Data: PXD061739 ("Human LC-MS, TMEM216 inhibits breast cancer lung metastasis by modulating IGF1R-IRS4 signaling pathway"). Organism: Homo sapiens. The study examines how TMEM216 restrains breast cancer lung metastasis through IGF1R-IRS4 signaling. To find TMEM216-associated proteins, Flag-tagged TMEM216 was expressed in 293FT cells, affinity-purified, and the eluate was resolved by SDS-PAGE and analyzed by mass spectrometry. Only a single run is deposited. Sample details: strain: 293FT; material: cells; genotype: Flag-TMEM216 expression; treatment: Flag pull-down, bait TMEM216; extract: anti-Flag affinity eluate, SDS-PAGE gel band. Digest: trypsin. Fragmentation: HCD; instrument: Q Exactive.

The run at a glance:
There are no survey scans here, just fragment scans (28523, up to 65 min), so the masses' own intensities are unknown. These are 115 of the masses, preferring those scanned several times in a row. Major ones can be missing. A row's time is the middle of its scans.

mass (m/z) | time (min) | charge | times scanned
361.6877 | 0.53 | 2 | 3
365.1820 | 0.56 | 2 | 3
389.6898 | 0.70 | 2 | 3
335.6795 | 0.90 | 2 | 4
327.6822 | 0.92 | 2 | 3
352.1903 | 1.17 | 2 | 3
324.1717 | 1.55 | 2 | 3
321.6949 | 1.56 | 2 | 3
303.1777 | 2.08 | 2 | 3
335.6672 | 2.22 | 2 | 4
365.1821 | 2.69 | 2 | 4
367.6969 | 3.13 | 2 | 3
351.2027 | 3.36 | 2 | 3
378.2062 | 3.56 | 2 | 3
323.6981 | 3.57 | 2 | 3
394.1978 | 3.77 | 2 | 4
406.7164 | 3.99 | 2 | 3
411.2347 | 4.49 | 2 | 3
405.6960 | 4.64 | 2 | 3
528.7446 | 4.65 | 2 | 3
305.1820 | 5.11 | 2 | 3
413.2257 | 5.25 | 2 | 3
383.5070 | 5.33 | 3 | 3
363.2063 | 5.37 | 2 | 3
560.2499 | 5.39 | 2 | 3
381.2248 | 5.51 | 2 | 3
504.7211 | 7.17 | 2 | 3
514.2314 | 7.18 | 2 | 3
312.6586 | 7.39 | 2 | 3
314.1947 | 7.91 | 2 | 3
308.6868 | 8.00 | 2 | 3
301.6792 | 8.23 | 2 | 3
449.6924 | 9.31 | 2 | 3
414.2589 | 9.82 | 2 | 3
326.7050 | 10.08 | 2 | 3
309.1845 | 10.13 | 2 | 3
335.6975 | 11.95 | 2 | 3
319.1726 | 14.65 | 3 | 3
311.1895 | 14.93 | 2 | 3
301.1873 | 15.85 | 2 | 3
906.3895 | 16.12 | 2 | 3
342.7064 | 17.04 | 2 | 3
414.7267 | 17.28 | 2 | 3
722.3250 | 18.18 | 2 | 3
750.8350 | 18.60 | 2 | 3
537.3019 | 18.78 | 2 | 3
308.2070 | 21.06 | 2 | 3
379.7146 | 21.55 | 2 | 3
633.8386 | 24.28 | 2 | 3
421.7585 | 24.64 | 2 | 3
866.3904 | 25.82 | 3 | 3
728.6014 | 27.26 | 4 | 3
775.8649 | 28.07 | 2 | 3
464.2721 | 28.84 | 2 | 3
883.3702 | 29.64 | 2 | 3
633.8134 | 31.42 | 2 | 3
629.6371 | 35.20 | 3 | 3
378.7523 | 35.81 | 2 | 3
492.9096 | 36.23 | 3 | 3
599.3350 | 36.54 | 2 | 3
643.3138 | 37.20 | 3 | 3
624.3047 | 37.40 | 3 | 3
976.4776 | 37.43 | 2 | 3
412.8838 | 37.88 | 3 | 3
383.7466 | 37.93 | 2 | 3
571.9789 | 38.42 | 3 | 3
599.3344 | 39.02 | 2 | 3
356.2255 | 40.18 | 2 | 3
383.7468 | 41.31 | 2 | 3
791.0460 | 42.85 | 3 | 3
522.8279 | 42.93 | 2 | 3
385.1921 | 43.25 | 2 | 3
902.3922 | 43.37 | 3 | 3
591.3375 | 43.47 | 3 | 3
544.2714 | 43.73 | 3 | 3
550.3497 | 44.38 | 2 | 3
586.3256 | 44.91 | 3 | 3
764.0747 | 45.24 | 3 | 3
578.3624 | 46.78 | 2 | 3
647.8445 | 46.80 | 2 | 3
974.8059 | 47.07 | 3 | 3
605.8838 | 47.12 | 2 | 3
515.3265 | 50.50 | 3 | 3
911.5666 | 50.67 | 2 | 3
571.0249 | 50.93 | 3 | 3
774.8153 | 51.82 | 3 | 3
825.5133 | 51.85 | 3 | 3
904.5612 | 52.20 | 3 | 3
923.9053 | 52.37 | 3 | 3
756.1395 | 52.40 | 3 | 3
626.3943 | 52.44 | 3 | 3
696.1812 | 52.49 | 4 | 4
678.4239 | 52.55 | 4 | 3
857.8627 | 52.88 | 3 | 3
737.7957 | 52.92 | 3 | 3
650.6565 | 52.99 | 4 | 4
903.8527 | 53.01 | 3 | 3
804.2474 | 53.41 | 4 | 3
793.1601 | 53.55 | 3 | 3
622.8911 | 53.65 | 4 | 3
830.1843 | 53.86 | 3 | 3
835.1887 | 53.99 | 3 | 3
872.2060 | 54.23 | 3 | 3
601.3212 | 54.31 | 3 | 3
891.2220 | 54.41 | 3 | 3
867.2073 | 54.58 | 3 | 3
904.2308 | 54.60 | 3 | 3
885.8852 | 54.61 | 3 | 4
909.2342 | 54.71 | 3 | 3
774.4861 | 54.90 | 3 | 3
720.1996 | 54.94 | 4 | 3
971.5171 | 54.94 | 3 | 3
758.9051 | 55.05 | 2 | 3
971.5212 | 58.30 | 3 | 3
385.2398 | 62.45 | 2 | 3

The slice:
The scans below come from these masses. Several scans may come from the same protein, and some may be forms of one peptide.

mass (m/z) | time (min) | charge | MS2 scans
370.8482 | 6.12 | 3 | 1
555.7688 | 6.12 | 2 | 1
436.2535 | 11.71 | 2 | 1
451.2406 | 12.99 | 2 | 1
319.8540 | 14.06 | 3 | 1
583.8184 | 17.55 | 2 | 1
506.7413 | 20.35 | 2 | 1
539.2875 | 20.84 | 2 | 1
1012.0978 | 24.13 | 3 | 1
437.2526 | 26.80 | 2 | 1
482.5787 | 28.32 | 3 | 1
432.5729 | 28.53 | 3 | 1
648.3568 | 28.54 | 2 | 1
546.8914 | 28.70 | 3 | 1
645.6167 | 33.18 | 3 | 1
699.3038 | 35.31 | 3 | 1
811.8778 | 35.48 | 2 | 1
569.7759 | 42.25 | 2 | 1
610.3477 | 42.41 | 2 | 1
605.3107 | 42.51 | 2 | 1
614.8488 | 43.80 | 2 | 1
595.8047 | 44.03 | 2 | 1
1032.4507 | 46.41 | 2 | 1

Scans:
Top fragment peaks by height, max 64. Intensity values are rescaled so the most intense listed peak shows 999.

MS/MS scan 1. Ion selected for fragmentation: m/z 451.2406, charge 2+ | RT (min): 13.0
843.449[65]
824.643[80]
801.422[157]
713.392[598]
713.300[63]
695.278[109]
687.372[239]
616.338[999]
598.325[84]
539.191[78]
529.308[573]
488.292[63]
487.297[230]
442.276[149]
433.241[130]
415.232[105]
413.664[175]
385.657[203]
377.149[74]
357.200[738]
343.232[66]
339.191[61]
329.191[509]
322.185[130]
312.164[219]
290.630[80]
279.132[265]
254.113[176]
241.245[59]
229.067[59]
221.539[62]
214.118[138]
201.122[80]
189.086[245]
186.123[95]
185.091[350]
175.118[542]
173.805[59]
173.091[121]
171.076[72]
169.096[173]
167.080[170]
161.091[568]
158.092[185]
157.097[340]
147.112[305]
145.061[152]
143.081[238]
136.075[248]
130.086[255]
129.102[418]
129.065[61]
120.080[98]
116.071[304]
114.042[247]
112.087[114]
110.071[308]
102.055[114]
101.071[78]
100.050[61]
Call: TSPSSLPGR
ID confidence: 99%
Other contenders: none in contention
Fragment ions: imm(R-NH3) 112.087, internal SP-CO 157.097, y1-NH3 158.092, a2 161.091, internal SP-H2O 167.080, b2-H2O 171.076, y1 175.118, internal SP 185.091, b2 189.086, internal SL 201.122, y3-NH3 312.164, y3 329.191, y7++ 357.200, y4 442.276, y5 529.308, y6-H2O 598.325, y6 616.338, y7 713.392

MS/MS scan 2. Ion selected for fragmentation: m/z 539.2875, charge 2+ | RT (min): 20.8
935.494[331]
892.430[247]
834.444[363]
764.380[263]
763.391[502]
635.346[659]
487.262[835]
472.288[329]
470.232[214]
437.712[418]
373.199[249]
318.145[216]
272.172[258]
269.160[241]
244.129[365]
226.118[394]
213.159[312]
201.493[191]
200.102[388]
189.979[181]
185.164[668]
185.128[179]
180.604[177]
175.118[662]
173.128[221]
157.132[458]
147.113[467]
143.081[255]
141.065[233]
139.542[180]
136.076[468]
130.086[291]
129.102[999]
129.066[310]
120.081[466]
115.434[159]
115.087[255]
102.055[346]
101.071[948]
Call: AATAQYLSPR
ID confidence: 99%
Other contenders: none in contention
Fragment ions: imm(Q) 101.071, a2 115.087, imm(Y) 136.076, b2 143.081, y1 175.118, b3-H2O 226.118, b3 244.129, y2 272.172, y6-H2O++ 373.199, y4 472.288, y5 635.346, y7 834.444, y8 935.494

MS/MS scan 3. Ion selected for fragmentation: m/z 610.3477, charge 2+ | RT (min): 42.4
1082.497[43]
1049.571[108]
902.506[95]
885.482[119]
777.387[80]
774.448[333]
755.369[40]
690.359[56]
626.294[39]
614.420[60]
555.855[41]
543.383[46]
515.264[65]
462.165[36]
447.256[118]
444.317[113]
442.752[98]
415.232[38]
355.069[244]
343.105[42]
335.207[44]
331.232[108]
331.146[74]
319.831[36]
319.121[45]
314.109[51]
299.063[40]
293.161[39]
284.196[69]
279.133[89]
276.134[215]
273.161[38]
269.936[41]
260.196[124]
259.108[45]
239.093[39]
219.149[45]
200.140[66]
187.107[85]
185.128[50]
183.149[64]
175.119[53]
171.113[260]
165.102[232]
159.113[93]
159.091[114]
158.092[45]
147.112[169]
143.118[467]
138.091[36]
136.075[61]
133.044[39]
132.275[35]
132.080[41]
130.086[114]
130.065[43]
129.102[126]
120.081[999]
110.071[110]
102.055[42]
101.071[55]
Call: AVFQC(cam)AVLALK
ID confidence: 99%
Other contenders: none in contention
Fragment ions: imm(Q) 101.071, imm(F) 120.081, y1-H2O 129.102, y1-NH3 130.086, imm(C(cam)) 133.044, a2 143.118, y1 147.112, b2 171.113, internal LA 185.128, y2 260.196, internal FQ 276.134, internal AVL 284.196, y3 331.232, y4 444.317, y5 543.383, y6 614.420, y7 774.448, y8-NH3 885.482, y8 902.506, y9 1049.571

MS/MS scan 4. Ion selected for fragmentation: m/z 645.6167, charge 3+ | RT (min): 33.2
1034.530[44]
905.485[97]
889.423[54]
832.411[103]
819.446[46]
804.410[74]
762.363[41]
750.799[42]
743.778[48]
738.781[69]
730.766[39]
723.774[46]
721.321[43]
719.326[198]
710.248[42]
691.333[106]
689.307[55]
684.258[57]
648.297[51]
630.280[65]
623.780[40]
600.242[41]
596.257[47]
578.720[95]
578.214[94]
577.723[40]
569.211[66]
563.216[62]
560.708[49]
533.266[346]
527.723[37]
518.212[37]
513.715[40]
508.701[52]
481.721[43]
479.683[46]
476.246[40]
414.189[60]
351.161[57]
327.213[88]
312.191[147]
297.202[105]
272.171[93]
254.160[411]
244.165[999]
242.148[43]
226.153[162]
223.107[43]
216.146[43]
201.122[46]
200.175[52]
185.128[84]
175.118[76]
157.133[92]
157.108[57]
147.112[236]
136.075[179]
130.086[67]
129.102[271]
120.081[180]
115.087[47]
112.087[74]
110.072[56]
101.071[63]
Call: unknown

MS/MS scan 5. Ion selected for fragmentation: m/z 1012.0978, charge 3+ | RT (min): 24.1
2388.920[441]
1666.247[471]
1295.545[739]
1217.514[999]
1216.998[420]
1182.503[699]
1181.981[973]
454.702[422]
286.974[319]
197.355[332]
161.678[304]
Call: EDAEGVAAEEEQEGDSGEQ(deam)ETGATDARPR
ID confidence: 25%
Other contenders: EDAEGVAAEEEQ(deam)EGDSGEQETGATDARPR, probability 25%
The fragments leave the site open.
Fragment ions (top candidate): y22++ 1181.981, y23++ 1217.514, y25++ 1295.545

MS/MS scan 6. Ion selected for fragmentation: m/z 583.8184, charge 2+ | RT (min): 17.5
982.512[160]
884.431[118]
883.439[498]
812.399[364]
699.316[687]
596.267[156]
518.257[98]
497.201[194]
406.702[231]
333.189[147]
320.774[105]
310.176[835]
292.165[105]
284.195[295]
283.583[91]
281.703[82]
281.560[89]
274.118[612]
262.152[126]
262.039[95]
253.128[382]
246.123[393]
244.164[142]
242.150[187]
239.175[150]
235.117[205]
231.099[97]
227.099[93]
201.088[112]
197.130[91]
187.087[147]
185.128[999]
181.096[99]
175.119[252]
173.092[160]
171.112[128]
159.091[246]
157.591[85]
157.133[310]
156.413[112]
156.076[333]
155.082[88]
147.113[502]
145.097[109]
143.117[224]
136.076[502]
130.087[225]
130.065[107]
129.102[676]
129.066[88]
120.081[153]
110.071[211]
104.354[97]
Call: IAVALGENHSR
ID confidence: 99%
Other contenders: none in contention
Fragment ions: imm(H) 110.071, a2 157.133, y1 175.119, b2 185.128, internal AVA 242.150, y2 262.152, b3 284.195, y7++ 406.702, y6 699.316, y7 812.399, y8 883.439, y9 982.512

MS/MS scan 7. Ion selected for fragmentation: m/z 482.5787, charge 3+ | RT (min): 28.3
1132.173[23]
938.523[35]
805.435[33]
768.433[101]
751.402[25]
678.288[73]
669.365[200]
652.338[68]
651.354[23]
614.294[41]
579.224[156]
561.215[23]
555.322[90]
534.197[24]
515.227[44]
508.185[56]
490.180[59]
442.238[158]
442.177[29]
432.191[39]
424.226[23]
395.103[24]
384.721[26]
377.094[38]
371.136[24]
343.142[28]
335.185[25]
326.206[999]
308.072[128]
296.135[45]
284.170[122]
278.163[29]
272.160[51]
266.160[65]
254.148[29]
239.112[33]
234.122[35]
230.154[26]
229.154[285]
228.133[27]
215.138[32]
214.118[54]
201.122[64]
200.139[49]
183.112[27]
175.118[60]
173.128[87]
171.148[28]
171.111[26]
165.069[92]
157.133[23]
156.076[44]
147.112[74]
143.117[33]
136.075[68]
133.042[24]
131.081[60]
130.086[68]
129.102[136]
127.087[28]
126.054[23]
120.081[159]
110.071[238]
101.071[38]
Call: M(ox)C(cam)SLAVVNLGTHK
ID confidence: 99%
Other contenders: none in contention
Fragment ions: imm(H) 110.071, y1-H2O 129.102, y1-NH3 130.086, imm(C(cam)) 133.042, y1 147.112, internal SLA-H2O 254.148, y2-H2O 266.160, internal SLA 272.160, y5++ 278.163, y2 284.170, internal GTH 296.135, b2 308.072, y6++ 335.185, b3-H2O 377.094, y7++ 384.721, b3 395.103, y4-H2O 424.226, internal C(cam)SLA 432.191, y4 442.238, b4-H2O 490.180, b4 508.185, b5-CH4SO 515.227, y5 555.322, b5-H2O 561.215, b5 579.224, b6-CH4SO 614.294, y6-H2O 651.354, y6-NH3 652.338, y6 669.365, b6 678.288, y7-NH3 751.402, y7 768.433

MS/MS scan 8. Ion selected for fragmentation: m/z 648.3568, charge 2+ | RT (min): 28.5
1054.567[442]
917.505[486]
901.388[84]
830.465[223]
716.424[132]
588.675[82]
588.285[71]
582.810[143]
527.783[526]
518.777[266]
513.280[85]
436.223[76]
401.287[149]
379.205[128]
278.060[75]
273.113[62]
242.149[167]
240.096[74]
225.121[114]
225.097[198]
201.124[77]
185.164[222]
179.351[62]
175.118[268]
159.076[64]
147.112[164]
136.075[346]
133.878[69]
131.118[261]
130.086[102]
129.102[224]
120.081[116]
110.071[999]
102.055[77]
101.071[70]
Call: LQHSNSLDLLR
ID confidence: 99%
Other contenders: none in contention
Fragment ions: imm(Q) 101.071, imm(H) 110.071, y1 175.118, internal SL 201.124, internal HS 225.097, b2-NH3 225.121, b2 242.149, b3 379.205, y3 401.287, y9-H2O++ 518.777, y9++ 527.783, y10-H2O++ 582.810, y6 716.424, y7 830.465, y8 917.505, y9 1054.567

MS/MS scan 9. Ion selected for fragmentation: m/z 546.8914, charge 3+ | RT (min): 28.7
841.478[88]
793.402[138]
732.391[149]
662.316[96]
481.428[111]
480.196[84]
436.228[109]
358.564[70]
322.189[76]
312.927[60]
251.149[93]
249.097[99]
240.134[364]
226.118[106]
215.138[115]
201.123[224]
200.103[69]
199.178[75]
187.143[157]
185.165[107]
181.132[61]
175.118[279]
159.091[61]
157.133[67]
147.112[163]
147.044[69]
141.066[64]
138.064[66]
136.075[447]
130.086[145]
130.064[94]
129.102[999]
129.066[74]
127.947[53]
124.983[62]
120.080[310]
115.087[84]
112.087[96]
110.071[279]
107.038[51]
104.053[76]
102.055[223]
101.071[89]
Call: no confident match

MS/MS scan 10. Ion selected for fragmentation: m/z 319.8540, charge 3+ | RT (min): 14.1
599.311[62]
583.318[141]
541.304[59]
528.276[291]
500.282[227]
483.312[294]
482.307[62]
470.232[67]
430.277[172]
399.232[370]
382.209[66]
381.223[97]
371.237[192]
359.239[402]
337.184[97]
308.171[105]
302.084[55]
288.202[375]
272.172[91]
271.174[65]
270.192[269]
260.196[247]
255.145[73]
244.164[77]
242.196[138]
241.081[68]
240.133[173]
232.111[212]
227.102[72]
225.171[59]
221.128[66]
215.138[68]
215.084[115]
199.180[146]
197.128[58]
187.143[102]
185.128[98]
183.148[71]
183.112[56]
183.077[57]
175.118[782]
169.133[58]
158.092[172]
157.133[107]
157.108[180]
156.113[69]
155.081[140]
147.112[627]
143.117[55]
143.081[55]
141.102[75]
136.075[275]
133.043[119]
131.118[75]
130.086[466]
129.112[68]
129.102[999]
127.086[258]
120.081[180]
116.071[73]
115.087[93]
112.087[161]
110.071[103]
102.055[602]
Call: RLEEAALR
ID confidence: 99%
Other contenders: none in contention
Fragment ions: imm(E) 102.055, imm(R-NH3) 112.087, b2-NH3++ 127.086, a1 129.112, y1-H2O 157.108, y1-NH3 158.092, y1 175.118, a2 242.196, b2 270.192, y2-NH3 271.174, y2 288.202, y3 359.239, a3 371.237, b3-H2O 381.223, b3-NH3 382.209, b3 399.232, y4 430.277, a4 500.282, b4 528.276, y5-H2O 541.304, b5 599.311

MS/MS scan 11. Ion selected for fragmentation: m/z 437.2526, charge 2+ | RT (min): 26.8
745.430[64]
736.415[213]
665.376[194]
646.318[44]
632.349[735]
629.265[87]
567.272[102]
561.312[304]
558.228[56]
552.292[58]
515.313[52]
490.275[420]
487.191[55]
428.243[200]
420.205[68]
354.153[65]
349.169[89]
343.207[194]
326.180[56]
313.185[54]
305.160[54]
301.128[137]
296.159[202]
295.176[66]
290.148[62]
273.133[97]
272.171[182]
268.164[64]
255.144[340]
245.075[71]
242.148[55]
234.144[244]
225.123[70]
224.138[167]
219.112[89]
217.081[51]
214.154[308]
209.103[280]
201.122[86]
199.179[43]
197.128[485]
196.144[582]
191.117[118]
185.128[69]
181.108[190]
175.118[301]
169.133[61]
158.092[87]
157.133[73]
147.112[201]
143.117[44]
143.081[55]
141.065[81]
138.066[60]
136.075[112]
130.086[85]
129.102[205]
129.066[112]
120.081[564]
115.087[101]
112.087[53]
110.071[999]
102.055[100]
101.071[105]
Call: QLAAFAPR
ID confidence: 99%
Other contenders: none in contention
Fragment ions: a1 101.071, imm(R-NH3) 112.087, internal AA-CO 115.087, imm(F) 120.081, internal AA 143.081, internal LA-CO 157.133, y1-NH3 158.092, y1 175.118, internal LA 185.128, internal AF-CO 191.117, a2 214.154, internal AF 219.112, b2-H2O 224.138, b2-NH3 225.123, b2 242.148, y2-NH3 255.144, y2 272.171, internal AAF 290.148, b3-H2O 295.176, b3-NH3 296.159, b3 313.185, y3-NH3 326.180, y3 343.207, parent-H2O++ 428.243, y4 490.275, y5 561.312, y6 632.349, y7 745.430

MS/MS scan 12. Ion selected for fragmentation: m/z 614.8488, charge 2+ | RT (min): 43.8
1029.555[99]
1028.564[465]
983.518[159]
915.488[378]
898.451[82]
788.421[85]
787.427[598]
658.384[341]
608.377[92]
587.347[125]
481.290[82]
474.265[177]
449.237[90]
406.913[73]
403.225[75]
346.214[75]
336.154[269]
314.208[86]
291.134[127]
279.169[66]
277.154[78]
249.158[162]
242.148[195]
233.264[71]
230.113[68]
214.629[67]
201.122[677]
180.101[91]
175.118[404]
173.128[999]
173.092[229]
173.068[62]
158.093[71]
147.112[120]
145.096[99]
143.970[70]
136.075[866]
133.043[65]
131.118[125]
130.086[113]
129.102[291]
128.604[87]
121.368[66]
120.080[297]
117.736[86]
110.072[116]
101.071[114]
Call: TVIQEALALDR
ID confidence: 99%
Other contenders: none in contention
Fragment ions: imm(Q) 101.071, y1-NH3 158.093, a2 173.128, y1 175.118, b2 201.122, internal IQ 242.148, b3 314.208, y3 403.225, y8-H2O++ 449.237, y4 474.265, y5 587.347, y6 658.384, y7 787.427, y8-NH3 898.451, y8 915.488, y9 1028.564

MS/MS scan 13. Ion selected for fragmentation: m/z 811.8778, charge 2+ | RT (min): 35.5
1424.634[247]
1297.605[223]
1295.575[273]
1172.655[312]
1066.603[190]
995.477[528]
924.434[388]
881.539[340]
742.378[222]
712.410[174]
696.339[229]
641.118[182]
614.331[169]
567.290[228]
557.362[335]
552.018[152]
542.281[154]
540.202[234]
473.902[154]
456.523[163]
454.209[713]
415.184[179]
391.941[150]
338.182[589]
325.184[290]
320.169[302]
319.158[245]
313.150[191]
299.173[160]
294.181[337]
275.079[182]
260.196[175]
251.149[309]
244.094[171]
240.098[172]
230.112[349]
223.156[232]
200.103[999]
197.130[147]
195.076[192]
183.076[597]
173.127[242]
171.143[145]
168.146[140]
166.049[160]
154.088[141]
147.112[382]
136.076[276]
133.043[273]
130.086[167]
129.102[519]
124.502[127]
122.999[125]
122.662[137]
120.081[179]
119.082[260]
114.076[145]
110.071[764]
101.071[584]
Call: AQQGNEALDEIC(cam)FK
ID confidence: 99%
Other contenders: none in contention
Fragment ions: imm(Q) 101.071, imm(F) 120.081, y1-H2O 129.102, y1-NH3 130.086, imm(C(cam)) 133.043, y1 147.112, b2-NH3 183.076, b2 200.103, y2 294.181, y3 454.209, y4 567.290, y5 696.339, y7 924.434, y8 995.477, y11 1295.575

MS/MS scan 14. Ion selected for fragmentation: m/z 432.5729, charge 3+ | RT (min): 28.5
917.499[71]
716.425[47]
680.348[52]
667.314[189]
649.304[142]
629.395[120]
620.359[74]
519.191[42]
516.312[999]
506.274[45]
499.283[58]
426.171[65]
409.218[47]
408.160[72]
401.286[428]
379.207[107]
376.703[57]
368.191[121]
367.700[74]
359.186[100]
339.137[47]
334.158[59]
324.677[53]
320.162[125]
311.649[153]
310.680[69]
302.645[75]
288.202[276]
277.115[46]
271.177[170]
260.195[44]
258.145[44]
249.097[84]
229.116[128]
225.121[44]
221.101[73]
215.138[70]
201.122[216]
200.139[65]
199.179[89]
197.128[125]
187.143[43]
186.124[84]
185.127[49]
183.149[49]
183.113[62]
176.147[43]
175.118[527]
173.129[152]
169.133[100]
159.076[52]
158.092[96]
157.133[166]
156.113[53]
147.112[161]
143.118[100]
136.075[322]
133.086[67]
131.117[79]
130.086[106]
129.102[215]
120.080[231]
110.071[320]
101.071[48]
Same neutral mass as scan 8, at another charge and at about the same time. Recurring here: scan 8's b3, y1, y3, y6 and y8.
Call: LQHSNSLDLLR
ID confidence: 99%
Other contenders: none in contention
Fragment ions: imm(Q) 101.071, imm(H) 110.071, y1-NH3 158.092, internal SL-CO 173.129, y1 175.118, internal SL-H2O 183.113, internal SL 201.122, b2-NH3 225.121, internal LD 229.116, y2-NH3 271.177, y2 288.202, b6++ 334.158, internal HSN 339.137, b3 379.207, y3 401.286, internal HSNS 426.171, y4-NH3 499.283, y4 516.312, y5 629.395, b6-H2O 649.304, b6 667.314, y6 716.425, y8 917.499

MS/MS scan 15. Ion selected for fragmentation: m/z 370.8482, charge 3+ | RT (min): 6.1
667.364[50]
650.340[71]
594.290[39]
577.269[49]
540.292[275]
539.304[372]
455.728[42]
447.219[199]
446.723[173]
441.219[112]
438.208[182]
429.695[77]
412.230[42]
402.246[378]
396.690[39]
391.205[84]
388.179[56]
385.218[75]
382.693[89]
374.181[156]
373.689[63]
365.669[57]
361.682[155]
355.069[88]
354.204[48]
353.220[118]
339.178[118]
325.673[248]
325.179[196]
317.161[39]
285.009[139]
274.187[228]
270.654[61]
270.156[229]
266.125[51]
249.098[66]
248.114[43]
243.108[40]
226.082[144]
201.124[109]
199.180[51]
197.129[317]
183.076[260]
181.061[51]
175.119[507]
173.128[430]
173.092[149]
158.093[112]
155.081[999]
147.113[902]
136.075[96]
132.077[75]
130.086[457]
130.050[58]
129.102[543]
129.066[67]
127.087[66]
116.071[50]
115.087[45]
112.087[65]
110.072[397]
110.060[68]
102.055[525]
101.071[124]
Call: EAENQHQVR
ID confidence: 99%
Other contenders: none in contention
Fragment ions: imm(Q) 101.071, a1 102.055, imm(H) 110.072, imm(R-NH3) 112.087, y1-NH3 158.093, a2 173.092, y1 175.119, b2-H2O 183.076, y4++ 270.156, y2 274.187, y5-NH3++ 325.673, y6-NH3++ 382.693, y3-NH3 385.218, y6++ 391.205, y3 402.246, y7-H2O++ 446.723, y7-NH3++ 447.219, y7++ 455.728, y4 539.304, y5-NH3 650.340, y5 667.364

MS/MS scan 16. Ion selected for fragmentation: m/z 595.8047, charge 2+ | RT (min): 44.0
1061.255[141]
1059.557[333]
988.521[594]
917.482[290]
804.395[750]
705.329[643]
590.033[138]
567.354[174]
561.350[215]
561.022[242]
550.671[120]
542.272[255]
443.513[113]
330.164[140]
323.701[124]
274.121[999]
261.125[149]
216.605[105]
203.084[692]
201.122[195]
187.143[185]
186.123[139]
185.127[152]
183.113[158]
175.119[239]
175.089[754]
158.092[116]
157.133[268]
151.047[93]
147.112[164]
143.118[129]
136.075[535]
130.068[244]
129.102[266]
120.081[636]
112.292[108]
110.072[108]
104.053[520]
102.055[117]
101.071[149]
Call: MAALVYYGFR
ID confidence: 99%
Other contenders: none in contention
Fragment ions: imm(M) 104.053, imm(F) 120.081, imm(Y) 136.075, internal AL-CO 157.133, y1-NH3 158.092, a2 175.089, y1 175.119, internal AL 185.127, b2 203.084, b3 274.121, y4 542.272, y5 705.329, y6 804.395, y7 917.482, y8 988.521, y9 1059.557

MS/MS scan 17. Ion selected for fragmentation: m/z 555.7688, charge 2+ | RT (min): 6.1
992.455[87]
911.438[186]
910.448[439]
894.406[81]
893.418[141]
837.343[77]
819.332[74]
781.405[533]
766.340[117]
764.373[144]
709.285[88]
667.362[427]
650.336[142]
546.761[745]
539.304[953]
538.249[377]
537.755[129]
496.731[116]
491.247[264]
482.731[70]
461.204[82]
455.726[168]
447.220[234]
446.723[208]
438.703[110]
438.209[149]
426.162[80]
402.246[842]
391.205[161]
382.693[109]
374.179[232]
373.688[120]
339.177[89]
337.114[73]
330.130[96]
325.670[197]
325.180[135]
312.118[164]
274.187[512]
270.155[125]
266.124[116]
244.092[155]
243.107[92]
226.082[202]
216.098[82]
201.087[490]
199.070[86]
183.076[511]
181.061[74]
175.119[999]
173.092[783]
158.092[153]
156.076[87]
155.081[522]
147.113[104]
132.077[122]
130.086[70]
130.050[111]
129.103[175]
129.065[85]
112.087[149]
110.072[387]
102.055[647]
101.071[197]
The same neutral mass as scan 15, at another charge and at about the same time. The peaks in common include scan 15's y1, y2, y3, y4, y4++, y5, y6++ and y7++.
Call: EAENQHQVR
ID confidence: 99%
Other contenders: none in contention
Fragment ions: imm(Q) 101.071, a1 102.055, imm(H) 110.072, imm(R-NH3) 112.087, y1-NH3 158.092, a2 173.092, y1 175.119, b2-H2O 183.076, b2 201.087, internal EN-CO 216.098, internal EN-H2O 226.082, internal NQ 243.107, internal EN 244.092, internal QH 266.124, y4++ 270.155, y2 274.187, b3-H2O 312.118, y5-NH3++ 325.670, b3 330.130, y6-NH3++ 382.693, y6++ 391.205, y3 402.246, b4-H2O 426.162, y7-H2O++ 446.723, y7-H2O++ M+1 447.220, y7++ 455.726, y8-NH3++ 482.731, y8++ 491.247, y4 539.304, parent-H2O++ 546.761, y5-NH3 650.336, y5 667.362, b6 709.285, y6-NH3 764.373, y6 781.405, b7-H2O 819.332, b7 837.343, y7-NH3 893.418, y7 910.448

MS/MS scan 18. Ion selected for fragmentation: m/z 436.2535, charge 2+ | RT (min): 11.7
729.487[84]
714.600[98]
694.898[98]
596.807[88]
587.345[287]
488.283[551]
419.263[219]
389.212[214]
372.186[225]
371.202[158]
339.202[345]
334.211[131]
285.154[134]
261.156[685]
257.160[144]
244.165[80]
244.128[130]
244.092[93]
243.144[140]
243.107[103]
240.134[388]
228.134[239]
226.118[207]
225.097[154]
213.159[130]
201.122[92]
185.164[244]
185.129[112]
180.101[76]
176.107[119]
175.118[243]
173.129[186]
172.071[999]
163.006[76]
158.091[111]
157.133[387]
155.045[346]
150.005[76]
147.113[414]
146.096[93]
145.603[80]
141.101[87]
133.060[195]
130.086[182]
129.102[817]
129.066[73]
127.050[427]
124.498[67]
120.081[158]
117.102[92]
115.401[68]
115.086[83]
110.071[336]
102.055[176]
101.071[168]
Call: GNLVVQNK
ID confidence: 99%
Other contenders: none in contention
Fragment ions: imm(Q) 101.071, y1-H2O 129.102, y1-NH3 130.086, y1 147.113, b2-NH3 155.045, b2 172.071, y2-H2O 243.144, y2-NH3 244.128, a3 257.160, y2 261.156, b3 285.154, y3-H2O 371.202, y3-NH3 372.186, y3 389.212, y4 488.283, y5 587.345

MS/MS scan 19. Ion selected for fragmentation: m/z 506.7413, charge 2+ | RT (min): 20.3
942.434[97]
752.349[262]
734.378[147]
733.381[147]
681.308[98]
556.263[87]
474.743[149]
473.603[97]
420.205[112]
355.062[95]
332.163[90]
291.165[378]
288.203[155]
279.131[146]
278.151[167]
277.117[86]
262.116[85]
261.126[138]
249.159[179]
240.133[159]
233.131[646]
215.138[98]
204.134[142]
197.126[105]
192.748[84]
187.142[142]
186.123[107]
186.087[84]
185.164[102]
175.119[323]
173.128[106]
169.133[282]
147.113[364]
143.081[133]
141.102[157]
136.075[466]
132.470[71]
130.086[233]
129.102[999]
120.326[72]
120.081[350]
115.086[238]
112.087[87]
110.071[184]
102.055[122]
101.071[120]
Call: M(ox)LANFESGK
ID confidence: 99%
Other contenders: none in contention
Fragment ions: imm(E) 102.055, imm(F) 120.081, y1-H2O 129.102, y1-NH3 130.086, y1 147.113, y2-H2O 186.123, b2-CH4SO 197.126, y2 204.134, a2 233.131, b2 261.126, y3 291.165, b3 332.163, y4 420.205, parent-CH4SO++ 474.743, y7 752.349

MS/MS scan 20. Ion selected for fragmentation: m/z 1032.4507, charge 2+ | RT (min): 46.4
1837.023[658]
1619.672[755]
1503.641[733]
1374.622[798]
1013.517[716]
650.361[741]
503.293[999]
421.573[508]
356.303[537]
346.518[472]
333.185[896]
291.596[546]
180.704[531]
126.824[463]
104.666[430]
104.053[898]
Call: VTMNDEDMDTYVFAVGTR
ID confidence: 60%
Other contenders: none in contention
Fragment ions: imm(M) 104.053, y3 333.185, y5 503.293, y6 650.361, y12 1374.622

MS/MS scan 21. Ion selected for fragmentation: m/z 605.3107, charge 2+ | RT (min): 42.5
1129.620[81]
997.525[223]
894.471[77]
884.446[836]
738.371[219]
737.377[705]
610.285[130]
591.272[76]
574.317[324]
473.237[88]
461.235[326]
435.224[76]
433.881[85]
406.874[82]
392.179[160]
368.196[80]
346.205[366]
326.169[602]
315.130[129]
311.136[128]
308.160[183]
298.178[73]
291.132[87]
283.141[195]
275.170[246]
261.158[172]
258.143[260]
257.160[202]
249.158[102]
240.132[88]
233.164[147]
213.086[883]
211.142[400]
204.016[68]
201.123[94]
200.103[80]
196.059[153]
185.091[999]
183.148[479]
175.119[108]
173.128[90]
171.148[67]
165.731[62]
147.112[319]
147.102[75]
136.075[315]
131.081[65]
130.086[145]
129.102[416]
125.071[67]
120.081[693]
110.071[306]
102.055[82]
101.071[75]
Call: DPLFYLDAQK
ID confidence: 99%
Other contenders: none in contention
Fragment ions: imm(Q) 101.071, imm(F) 120.081, y1-H2O 129.102, y1-NH3 130.086, imm(Y) 136.075, y1 147.112, internal PL-CO 183.148, a2 185.091, internal AQ 200.103, internal PL 211.142, b2 213.086, internal LF-CO 233.164, y2-H2O 257.160, y2-NH3 258.143, internal LF 261.158, y2 275.170, internal FY-CO 283.141, a3 298.178, b3-H2O 308.160, internal FY 311.136, internal DAQ 315.130, b3 326.169, y3 346.205, internal YLD 392.179, y4 461.235, b4 473.237, y5 574.317, y6 737.377, y7 884.446, y8 997.525

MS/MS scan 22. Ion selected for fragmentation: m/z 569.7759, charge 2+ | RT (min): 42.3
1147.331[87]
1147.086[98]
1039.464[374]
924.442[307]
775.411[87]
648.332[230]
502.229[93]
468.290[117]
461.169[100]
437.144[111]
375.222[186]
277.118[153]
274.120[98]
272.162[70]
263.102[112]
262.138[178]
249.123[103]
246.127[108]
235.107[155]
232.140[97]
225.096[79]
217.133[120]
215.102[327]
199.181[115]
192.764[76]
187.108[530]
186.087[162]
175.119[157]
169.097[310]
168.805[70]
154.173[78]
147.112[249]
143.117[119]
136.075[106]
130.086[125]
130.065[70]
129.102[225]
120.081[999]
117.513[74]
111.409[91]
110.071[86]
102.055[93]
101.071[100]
Call: VDFEC(cam)ILDK
ID confidence: 99%
Other contenders: none in contention
Fragment ions: imm(E) 102.055, imm(F) 120.081, y1-H2O 129.102, y1-NH3 130.086, y1 147.112, a2 187.108, b2 215.102, internal DF-CO 235.107, internal C(cam)I-CO 246.127, internal FE-CO 249.123, y2 262.138, internal DF 263.102, internal C(cam)I 274.120, internal FE 277.118, y3 375.222, internal FEC(cam) 437.144, internal C(cam)ILD 502.229, y5 648.332, y7 924.442, y8 1039.464

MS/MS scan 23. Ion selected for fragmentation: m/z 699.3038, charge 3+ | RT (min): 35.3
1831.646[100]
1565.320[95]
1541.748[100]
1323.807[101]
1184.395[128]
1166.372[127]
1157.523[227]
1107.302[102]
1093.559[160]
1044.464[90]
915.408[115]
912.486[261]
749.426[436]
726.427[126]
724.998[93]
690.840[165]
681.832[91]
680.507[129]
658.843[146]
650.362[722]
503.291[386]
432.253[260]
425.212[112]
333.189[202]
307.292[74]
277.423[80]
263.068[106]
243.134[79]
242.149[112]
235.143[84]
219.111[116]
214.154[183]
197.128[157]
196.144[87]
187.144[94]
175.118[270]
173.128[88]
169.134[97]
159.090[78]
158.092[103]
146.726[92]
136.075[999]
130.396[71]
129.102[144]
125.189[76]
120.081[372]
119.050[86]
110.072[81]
Call: VTM(ox)NDEDM(ox)DTYVFAVGTR
ID confidence: 90%
Other contenders: none in contention
Fragment ions: imm(F) 120.081, imm(Y) 136.075, y1-NH3 158.092, a2 173.128, y1 175.118, internal FA 219.111, internal DM(ox) 263.068, y3 333.189, y4 432.253, y5 503.291, y6 650.362, y7 749.426, y8 912.486, b10-H2O 1166.372, b10 1184.395

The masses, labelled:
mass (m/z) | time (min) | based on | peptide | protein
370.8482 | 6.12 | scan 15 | EAENQHQVR | SLC27A4
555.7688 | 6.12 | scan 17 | EAENQHQVR | SLC27A4
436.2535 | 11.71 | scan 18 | GNLVVQNK | TIMELESS
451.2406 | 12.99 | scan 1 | TSPSSLPGR | TMEM201
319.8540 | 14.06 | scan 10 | RLEEAALR | CCDC47
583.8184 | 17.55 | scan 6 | IAVALGENHSR | IPO13
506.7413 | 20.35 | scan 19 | M(ox)LANFESGK | DDX23
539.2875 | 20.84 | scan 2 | AATAQYLSPR | STK11IP
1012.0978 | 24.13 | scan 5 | EDAEGVAAEEEQEGDSGEQ(deam)ETGATDARPR (only a guess) | DNAJC1, if the peptide is right
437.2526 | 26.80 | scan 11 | QLAAFAPR | TMEM201
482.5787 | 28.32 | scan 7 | M(ox)C(cam)SLAVVNLGTHK | GEMIN4
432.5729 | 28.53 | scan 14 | LQHSNSLDLLR | FASTKD1
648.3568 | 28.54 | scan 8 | LQHSNSLDLLR | FASTKD1
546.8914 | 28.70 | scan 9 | unlabelled | -
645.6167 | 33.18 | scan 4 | unlabelled | -
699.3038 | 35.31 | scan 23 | VTM(ox)NDEDM(ox)DTYVFAVGTR | CCDC47
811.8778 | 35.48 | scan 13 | AQQGNEALDEIC(cam)FK | INTS8
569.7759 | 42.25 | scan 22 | VDFEC(cam)ILDK | FASTKD1
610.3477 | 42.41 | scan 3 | AVFQC(cam)AVLALK | IPO13
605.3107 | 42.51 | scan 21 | DPLFYLDAQK | SLC27A4
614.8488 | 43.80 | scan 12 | TVIQEALALDR | STK11IP
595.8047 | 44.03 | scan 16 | MAALVYYGFR | SLC27A4
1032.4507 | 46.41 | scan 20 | VTMNDEDMDTYVFAVGTR (uncertain) | CCDC47, if the peptide is right

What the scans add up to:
- Scans 1 and 11: 2 peptides of Transmembrane protein 201 (TMEM201, Q5SNT2). These scans cover residues 134-141 and 440-448 of its 666 residues.
- Scans 2 and 12: 2 peptides of Serine/threonine-protein kinase 11-interacting protein (STK11IP, Q8N1F8). These scans cover residues 299-308 and 1078-1088 of its 1088 residues.
- Scans 3 and 6: 2 peptides of Importin-13 (IPO13, O94829). These scans cover residues 311-321 and 817-827 of its 963 residues.
- Scans 8, 14 and 22: 2 peptides of FAST kinase domain-containing protein 1, mitochondrial (FASTKD1, Q53R41). These scans cover residues 491-501 and 729-737 of its 847 residues.
- Scans 10 and 23: 2 peptides of PAT complex subunit CCDC47 (CCDC47, Q96A33). These scans cover residues 249-266 and 455-462 of its 483 residues. Scan 20 may belong here too.
- Scans 15, 16, 17 and 21: 3 peptides of Long-chain fatty acid transport protein 4 (SLC27A4, Q6P1M0). These scans cover residues 266-275, 348-356 and 613-622 of its 643 residues.